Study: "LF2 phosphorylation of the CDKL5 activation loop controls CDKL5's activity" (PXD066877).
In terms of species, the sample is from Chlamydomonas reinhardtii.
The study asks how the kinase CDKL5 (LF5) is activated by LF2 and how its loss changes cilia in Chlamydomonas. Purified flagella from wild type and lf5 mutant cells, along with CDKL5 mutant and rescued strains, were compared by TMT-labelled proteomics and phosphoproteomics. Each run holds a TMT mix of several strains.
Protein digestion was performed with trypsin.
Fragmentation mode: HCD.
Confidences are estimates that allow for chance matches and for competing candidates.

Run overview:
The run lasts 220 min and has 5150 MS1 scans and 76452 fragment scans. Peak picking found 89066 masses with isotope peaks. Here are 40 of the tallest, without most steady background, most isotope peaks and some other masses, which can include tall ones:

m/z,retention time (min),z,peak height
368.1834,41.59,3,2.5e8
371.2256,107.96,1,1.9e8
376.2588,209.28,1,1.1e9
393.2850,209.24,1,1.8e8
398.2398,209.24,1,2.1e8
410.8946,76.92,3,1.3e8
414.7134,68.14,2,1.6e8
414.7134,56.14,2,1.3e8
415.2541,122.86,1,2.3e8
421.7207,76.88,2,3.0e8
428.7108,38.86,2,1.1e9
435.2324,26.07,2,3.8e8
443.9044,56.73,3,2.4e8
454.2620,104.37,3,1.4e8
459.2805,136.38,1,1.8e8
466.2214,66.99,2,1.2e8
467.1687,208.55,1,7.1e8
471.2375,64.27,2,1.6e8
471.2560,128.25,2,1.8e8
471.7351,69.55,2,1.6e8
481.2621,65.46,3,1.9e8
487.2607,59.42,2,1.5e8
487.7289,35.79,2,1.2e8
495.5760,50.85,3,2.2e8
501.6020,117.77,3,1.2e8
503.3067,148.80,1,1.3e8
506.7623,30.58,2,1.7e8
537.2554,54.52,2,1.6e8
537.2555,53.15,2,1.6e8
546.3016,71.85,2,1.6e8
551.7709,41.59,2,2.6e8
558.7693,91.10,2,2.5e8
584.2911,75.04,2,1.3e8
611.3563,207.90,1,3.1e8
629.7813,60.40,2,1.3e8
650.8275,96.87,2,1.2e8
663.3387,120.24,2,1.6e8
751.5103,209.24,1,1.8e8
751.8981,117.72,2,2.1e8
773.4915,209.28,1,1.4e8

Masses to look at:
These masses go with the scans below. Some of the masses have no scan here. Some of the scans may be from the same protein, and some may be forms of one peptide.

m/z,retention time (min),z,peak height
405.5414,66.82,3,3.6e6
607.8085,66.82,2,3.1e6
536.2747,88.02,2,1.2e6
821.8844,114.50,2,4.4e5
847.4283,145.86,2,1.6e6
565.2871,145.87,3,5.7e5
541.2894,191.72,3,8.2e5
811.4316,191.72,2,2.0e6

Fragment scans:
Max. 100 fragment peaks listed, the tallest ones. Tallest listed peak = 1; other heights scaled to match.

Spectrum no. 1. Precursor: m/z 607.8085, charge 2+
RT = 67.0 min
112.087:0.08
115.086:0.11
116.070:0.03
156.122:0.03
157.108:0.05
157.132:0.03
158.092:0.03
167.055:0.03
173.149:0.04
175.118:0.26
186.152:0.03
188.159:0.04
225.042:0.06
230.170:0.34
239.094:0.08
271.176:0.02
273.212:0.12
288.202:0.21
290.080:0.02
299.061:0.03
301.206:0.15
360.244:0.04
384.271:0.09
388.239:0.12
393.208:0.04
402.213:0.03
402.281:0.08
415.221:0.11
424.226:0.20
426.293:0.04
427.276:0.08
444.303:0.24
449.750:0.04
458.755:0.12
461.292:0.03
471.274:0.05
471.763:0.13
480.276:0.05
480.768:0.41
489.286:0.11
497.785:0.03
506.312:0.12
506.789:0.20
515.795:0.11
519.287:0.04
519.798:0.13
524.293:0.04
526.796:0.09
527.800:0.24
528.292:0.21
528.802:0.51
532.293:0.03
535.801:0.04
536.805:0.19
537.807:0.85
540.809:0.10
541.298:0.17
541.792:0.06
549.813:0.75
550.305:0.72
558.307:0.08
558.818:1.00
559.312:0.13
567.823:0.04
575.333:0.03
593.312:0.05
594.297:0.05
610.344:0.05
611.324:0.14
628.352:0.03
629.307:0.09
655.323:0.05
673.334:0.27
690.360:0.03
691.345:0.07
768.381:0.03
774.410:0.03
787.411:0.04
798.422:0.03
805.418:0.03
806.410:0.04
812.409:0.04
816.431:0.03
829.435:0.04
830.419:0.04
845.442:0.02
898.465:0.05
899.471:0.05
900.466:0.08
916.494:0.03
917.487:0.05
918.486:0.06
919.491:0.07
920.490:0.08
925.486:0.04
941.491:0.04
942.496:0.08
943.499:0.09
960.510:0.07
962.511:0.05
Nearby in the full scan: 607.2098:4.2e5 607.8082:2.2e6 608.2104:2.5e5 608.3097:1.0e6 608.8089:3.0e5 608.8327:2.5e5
Proposed peptides:
1. (+229.16)-ASTS(+79.97)DRLR (prob. 99%)
Fragment matches:
imm(R-NH3) 112.09
y1-H2O 157.11
y1-NH3 158.09
y1 175.12
tag ion 230.17
y2-NH3 271.18
a1 273.21
y2 288.20
b1 301.21
a2 360.24
b2 388.24
b6-H3PO4++ 415.22
y3-H2O 426.29
y3-NH3 427.28
y3 444.30
a3 461.29
b3-H2O 471.27
b7-H3PO4++ 471.76
b3 489.29
b4-H3PO4 558.31
precursor-H3PO4++ 558.82
y5-H3PO4 628.35
b5-H3PO4 673.33
y7-H3PO4 816.43
b6-H3PO4 829.44

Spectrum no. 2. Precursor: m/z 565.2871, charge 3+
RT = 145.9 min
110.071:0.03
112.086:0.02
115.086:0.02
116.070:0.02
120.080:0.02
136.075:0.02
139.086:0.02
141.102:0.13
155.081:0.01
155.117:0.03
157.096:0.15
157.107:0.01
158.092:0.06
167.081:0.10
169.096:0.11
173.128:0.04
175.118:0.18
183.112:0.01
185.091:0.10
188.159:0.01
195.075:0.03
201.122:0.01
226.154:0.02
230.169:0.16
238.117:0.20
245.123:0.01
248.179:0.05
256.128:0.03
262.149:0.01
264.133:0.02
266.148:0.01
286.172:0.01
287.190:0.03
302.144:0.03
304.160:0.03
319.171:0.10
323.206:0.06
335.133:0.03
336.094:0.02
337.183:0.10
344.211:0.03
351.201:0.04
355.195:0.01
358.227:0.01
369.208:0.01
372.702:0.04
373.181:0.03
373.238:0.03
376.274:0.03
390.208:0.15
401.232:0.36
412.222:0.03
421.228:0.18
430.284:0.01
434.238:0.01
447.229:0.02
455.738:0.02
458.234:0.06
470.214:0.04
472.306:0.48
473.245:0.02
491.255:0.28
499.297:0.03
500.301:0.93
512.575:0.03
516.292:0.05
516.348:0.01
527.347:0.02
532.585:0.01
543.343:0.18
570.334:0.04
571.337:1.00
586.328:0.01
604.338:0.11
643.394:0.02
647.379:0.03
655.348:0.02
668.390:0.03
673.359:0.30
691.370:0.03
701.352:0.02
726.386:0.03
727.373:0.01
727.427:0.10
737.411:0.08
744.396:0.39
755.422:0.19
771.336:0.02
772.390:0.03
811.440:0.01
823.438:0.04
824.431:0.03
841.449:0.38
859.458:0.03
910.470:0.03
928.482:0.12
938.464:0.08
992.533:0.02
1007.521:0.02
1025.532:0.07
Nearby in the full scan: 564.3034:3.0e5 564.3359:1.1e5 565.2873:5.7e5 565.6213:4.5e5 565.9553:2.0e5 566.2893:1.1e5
Proposed peptides:
1. (+229.16)-GGGVAPSPAS(+79.97)LTAGSR (prob. 99%)
Fragment matches:
imm(R-NH3) 112.09
AP-CO internal 141.10
GV internal 157.10
y1-H2O 157.11
y1-NH3 158.09
PS-H2O internal 167.08
AP internal 169.10
y1 175.12
PS internal 185.09
tag ion 230.17
APS-H2O internal 238.12
y2-NH3 245.12
APS internal 256.13
y2 262.15
b1 287.19
y3-NH3 302.14
y3 319.17
PAS(+79.97) internal 336.09
y7-H3PO4++ 337.18
b2 344.21
VAPS internal 355.20
y8-H3PO4++ 372.70
y4-NH3 373.18
a3 373.24
y4 390.21
b3 401.23
y9-H3PO4++ 421.23
y9++ 470.21
a4 472.31
y5-H2O 473.25
y5 491.26
b4 500.30
a5 543.34
b5 571.34
y6-H2O 586.33
y6 604.34
y15-H3PO4++ 655.35
b6 668.39
y7-H3PO4 673.36
a7 727.43
b7-H2O 737.41
y8-H3PO4 744.40
b7 755.42
y7 771.34
y9-H3PO4 841.45
y10-H3PO4 928.48
b10-H3PO4 992.53
y11-H3PO4 1025.53

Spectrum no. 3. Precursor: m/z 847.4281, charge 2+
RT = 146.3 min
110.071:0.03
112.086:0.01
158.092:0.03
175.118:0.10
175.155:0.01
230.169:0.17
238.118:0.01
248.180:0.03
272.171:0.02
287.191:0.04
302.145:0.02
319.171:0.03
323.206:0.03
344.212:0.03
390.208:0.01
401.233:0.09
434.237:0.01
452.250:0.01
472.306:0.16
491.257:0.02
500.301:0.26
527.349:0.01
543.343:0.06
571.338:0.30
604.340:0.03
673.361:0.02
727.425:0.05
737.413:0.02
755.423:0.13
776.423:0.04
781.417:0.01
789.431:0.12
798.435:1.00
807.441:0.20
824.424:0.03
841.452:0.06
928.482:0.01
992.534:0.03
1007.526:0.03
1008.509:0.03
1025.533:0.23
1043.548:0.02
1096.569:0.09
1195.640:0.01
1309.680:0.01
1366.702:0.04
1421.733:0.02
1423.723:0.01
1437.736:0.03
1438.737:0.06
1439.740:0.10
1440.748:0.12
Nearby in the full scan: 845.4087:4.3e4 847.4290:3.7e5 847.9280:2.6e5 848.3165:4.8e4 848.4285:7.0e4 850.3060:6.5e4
Same neutral mass as scan 2, in a different charge state and at about the same time. The peaks in common include that scan's b4, b5, b7, y1, y3, y4, y5 and y6.
Proposed peptides:
1. (+229.16)-GGGVAPSPAS(+79.97)LTAGSR (prob. 98%)
Fragment matches:
imm(R-NH3) 112.09
y1-NH3 158.09
y1 175.12
tag ion 230.17
b1 287.19
y3-NH3 302.15
y3 319.17
b2 344.21
y4 390.21
b3 401.23
a4 472.31
y5 491.26
b4 500.30
a5 543.34
b5 571.34
y6 604.34
y7-H3PO4 673.36
a7 727.43
b7-H2O 737.41
b7 755.42
precursor-H3PO4++ 798.44
y9-H3PO4 841.45
y10-H3PO4 928.48
b10-H3PO4 992.53
y11-H3PO4 1025.53
y12-H3PO4 1096.57
y13-H3PO4 1195.64
y15-H3PO4 1309.68

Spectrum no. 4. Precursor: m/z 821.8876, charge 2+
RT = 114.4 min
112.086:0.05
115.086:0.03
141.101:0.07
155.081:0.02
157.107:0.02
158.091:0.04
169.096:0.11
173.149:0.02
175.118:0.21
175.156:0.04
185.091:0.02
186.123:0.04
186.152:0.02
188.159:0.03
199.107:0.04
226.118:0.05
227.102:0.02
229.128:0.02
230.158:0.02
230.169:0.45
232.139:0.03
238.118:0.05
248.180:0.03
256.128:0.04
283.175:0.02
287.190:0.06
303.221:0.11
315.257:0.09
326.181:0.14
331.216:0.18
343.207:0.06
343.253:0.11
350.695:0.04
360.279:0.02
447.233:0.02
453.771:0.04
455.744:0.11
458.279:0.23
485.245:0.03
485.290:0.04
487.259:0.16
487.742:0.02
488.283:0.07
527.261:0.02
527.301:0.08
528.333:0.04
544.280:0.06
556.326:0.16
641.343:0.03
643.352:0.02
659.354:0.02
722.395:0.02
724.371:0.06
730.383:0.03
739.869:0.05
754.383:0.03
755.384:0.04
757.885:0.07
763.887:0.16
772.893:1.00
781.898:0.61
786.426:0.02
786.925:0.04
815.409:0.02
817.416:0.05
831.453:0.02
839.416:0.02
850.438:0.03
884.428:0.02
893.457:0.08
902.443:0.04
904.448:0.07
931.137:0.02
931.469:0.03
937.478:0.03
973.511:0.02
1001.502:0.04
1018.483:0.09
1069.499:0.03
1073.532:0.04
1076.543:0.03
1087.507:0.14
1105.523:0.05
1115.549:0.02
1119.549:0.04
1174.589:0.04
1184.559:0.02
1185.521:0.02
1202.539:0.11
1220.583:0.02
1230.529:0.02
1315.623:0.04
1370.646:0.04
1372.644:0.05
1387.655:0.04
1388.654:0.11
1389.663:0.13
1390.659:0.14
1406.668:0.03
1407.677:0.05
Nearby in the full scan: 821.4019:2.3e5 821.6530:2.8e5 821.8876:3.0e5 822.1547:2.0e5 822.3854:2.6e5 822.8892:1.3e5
Proposed peptides:
1. (+229.16)-LDS(+79.97)NSSSVGGSPAR (prob. 99%)
Fragment matches:
imm(R-NH3) 112.09
y1-H2O 157.11
y1-NH3 158.09
y1 175.12
y2-NH3 229.13
tag ion 230.17
SPA-H2O internal 238.12
SPA internal 256.13
a1 315.26
y3-NH3 326.18
y3 343.21
b1 343.25
b2 458.28
y5 487.26
y6-NH3 527.26
b3-H3PO4 527.30
y6 544.28
b4-H3PO4 641.34
y7 643.35
y8 730.38
precursor-H3PO4++ 772.89
b6-H3PO4 815.41
y9 817.42
b7-H3PO4 902.44
y10 904.45
b8-H3PO4 1001.50
y11 1018.48
y12-H3PO4 1087.51
b10-H3PO4 1115.55
y13-H3PO4 1202.54

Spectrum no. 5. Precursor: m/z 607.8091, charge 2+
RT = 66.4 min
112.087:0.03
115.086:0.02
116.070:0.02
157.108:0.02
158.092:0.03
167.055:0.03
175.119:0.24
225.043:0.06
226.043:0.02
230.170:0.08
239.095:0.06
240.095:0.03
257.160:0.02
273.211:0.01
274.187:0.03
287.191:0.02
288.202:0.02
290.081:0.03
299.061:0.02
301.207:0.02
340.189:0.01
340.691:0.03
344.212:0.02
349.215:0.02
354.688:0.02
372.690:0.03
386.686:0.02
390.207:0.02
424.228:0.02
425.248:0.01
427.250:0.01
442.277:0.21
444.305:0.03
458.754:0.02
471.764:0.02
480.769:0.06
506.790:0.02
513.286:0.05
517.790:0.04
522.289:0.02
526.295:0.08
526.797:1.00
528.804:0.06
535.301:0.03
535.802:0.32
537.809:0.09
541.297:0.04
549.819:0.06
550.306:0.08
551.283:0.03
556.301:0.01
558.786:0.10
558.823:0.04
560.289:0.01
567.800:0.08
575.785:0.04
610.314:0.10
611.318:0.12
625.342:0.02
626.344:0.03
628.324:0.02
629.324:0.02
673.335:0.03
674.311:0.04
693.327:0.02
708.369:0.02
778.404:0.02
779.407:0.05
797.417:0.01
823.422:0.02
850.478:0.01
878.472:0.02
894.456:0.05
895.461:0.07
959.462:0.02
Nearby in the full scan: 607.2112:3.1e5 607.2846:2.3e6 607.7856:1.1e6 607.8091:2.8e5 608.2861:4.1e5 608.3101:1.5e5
Proposed peptides:
1. (+229.16)-ASTS(+79.97)DRLR (prob. 45%)
2. (+229.16)-AS(+79.97)TSDRLR (prob. 30%)
3. (+229.16)-AST(+79.97)SDRLR (prob. 15%)
The site of the modification is ambiguous.
Fragment matches under the best match:
imm(R-NH3) 112.09
y1-H2O 157.11
y1-NH3 158.09
y1 175.12
tag ion 230.17
a1 273.21
y2 288.20
b1 301.21
y3 444.31
b7-H3PO4++ 471.76
precursor-H3PO4++ 558.82
b5-H3PO4 673.34

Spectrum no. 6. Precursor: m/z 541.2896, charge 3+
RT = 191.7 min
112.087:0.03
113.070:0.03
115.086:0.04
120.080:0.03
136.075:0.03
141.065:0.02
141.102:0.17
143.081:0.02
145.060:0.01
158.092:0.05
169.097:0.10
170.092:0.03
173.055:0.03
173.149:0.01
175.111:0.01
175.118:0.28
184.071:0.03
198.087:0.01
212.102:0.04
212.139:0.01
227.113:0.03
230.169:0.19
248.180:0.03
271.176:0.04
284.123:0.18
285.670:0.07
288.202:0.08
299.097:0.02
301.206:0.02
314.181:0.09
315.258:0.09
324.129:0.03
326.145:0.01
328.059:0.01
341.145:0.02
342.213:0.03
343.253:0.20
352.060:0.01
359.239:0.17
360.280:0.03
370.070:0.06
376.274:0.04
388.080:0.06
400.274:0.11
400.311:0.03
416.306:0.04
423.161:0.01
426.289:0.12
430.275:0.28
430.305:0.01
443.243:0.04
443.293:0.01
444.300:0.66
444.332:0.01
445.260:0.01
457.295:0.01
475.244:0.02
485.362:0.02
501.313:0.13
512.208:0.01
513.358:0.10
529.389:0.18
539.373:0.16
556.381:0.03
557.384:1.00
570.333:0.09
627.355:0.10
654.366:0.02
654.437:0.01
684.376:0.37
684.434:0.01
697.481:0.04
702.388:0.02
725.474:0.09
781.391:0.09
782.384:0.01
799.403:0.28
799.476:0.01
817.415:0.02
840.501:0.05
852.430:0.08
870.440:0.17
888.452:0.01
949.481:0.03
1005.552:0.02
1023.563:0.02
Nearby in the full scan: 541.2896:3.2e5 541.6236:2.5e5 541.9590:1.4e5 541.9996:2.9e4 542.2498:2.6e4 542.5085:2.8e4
Proposed peptides:
1. (+229.16)-LTLPADGGS(+79.97)AAALR (prob. 99%)
Fragment matches:
imm(R-NH3) 112.09
AA-CO internal 115.09
PA-CO internal 141.10
AA internal 143.08
DG-CO internal 145.06
y1-NH3 158.09
PA internal 169.10
DG internal 173.06
y1 175.12
tag ion 230.17
y2-NH3 271.18
PAD internal 284.12
y6-H3PO4++ 285.67
y2 288.20
y7-H3PO4++ 314.18
a1 315.26
y6-NH3++ 326.15
PADG internal 341.15
y3-NH3 342.21
b1 343.25
y3 359.24
a2 416.31
b2-H2O 426.29
y4 430.28
b2 444.30
y5 501.31
a3 529.39
b3-H2O 539.37
b3 557.38
y6-H3PO4 570.33
y7-H3PO4 627.36
b4 654.44
y8-H3PO4 684.38
a5 697.48
b5 725.47
y9-H3PO4 799.40
b6 840.50
y10-H3PO4 870.44
b9-H3PO4 1023.56

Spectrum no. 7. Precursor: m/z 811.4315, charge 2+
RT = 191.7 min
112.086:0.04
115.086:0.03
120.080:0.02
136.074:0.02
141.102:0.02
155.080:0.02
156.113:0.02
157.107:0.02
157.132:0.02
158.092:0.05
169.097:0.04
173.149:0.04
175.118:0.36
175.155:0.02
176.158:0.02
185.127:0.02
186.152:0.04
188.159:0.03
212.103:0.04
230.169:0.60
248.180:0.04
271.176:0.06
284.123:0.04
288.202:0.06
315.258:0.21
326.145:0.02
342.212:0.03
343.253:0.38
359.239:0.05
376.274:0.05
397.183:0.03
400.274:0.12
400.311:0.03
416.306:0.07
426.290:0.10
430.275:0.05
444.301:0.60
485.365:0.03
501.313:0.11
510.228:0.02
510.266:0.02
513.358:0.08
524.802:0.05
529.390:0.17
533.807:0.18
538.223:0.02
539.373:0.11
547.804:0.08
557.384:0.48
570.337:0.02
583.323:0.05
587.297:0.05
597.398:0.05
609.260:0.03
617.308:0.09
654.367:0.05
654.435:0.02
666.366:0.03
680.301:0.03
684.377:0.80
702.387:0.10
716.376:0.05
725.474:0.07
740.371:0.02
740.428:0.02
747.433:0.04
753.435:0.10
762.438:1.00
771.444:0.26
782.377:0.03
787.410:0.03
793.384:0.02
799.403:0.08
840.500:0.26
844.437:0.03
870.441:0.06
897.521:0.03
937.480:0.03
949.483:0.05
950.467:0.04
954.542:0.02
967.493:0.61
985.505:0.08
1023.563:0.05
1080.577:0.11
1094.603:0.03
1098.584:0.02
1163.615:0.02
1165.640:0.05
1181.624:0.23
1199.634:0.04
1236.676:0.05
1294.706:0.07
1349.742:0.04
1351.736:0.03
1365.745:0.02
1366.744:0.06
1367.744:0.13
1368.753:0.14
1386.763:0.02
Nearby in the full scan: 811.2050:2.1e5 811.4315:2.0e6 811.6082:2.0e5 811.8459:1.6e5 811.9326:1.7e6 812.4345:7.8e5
Same neutral mass as scan 6, at another charge and at about the same time. The peaks in common include scan 6's b4, b5, b6, y1, y2, y3, y4 and y5.
Proposed peptides:
1. (+229.16)-LTLPADGGS(+79.97)AAALR (prob. 99%)
Fragment matches:
imm(R-NH3) 112.09
PA-CO internal 141.10
y1-H2O 157.11
AL-CO internal 157.13
y1-NH3 158.09
PA internal 169.10
y1 175.12
AL internal 185.13
tag ion 230.17
y2-NH3 271.18
PAD internal 284.12
y2 288.20
a1 315.26
y3-NH3 342.21
b1 343.25
y3 359.24
a2 416.31
b2-H2O 426.29
y4 430.28
b2 444.30
y5 501.31
a3 529.39
b3-H2O 539.37
b3 557.38
y6-H3PO4 570.34
b4 654.44
y8-H3PO4 684.38
b5 725.47
precursor-H3PO4++ 762.44
y9-H3PO4 799.40
b6 840.50
y10-H3PO4 870.44
b7 897.52
b8 954.54
y11-H3PO4 967.49
b9-H3PO4 1023.56
y12-H3PO4 1080.58
b10-H3PO4 1094.60
b11-H3PO4 1165.64
y13-H3PO4 1181.62
b12-H3PO4 1236.68

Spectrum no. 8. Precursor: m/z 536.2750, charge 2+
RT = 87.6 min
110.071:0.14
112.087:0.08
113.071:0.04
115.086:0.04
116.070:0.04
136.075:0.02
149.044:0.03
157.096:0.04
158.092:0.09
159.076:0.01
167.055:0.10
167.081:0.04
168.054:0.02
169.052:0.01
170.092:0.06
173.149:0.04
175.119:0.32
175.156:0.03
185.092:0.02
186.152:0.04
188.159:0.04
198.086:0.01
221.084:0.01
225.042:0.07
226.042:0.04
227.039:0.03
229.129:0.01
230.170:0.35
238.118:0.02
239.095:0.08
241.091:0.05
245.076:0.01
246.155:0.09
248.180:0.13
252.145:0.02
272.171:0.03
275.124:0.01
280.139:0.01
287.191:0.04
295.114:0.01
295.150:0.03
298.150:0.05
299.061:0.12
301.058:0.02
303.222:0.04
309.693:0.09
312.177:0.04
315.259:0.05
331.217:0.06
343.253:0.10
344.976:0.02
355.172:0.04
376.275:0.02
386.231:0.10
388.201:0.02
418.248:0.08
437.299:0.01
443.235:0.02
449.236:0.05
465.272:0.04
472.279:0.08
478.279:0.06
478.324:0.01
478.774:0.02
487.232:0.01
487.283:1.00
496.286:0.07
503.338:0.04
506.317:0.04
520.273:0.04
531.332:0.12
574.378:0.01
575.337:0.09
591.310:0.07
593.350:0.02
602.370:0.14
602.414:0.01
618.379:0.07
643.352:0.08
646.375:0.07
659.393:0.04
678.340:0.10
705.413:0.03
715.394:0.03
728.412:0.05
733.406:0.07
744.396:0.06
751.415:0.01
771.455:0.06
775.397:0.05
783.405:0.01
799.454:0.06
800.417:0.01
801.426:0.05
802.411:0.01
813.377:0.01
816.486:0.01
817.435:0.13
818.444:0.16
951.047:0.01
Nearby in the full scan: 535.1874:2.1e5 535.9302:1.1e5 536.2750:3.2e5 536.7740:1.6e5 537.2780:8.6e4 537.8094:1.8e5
Proposed peptides:
1. (+229.16)-TSLAGS(+79.97)AR (prob. 99%)
Fragment matches:
imm(R-NH3) 112.09
y1-NH3 158.09
y1 175.12
y2-NH3 229.13
tag ion 230.17
y2 246.16
a1 303.22
b1 331.22
b2 418.25
y5-H3PO4 443.24
precursor-H3PO4++ 487.28
a3 503.34
b3 531.33
a4 574.38
b4 602.37
y7-H3PO4 643.35
b5 659.39
b6-H3PO4 728.41
b7-H3PO4 799.45

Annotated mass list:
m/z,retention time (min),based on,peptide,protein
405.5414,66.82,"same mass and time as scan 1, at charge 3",(+229.16)-ASTS(+79.97)DRLR,Nephrocystin 3-like N-terminal domain-containing protein (A0A2K3DMC9)
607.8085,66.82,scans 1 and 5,(+229.16)-ASTS(+79.97)DRLR,Nephrocystin 3-like N-terminal domain-containing protein (A0A2K3DMC9)
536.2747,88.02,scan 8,(+229.16)-TSLAGS(+79.97)AR,Nephrocystin 3-like N-terminal domain-containing protein (A0A2K3DMC9)
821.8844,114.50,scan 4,(+229.16)-LDS(+79.97)NSSSVGGSPAR,Nephrocystin 3-like N-terminal domain-containing protein (A0A2K3DMC9)
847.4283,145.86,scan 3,(+229.16)-GGGVAPSPAS(+79.97)LTAGSR,Nephrocystin 3-like N-terminal domain-containing protein (A0A2K3DMC9)
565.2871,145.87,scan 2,(+229.16)-GGGVAPSPAS(+79.97)LTAGSR,Nephrocystin 3-like N-terminal domain-containing protein (A0A2K3DMC9)
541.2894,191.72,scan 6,(+229.16)-LTLPADGGS(+79.97)AAALR,Nephrocystin 3-like N-terminal domain-containing protein (A0A2K3DMC9)
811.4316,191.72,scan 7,(+229.16)-LTLPADGGS(+79.97)AAALR,Nephrocystin 3-like N-terminal domain-containing protein (A0A2K3DMC9)

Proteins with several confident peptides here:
- Scans 1, 2, 3, 4, 5, 6, 7 and 8: 5 peptides of Nephrocystin 3-like N-terminal domain-containing protein (CHLRE_06g256600v5, A0A2K3DMC9). These scans cover residues 250-263, 590-605, 1735-1756 and 1810-1817 of its 1834 residues.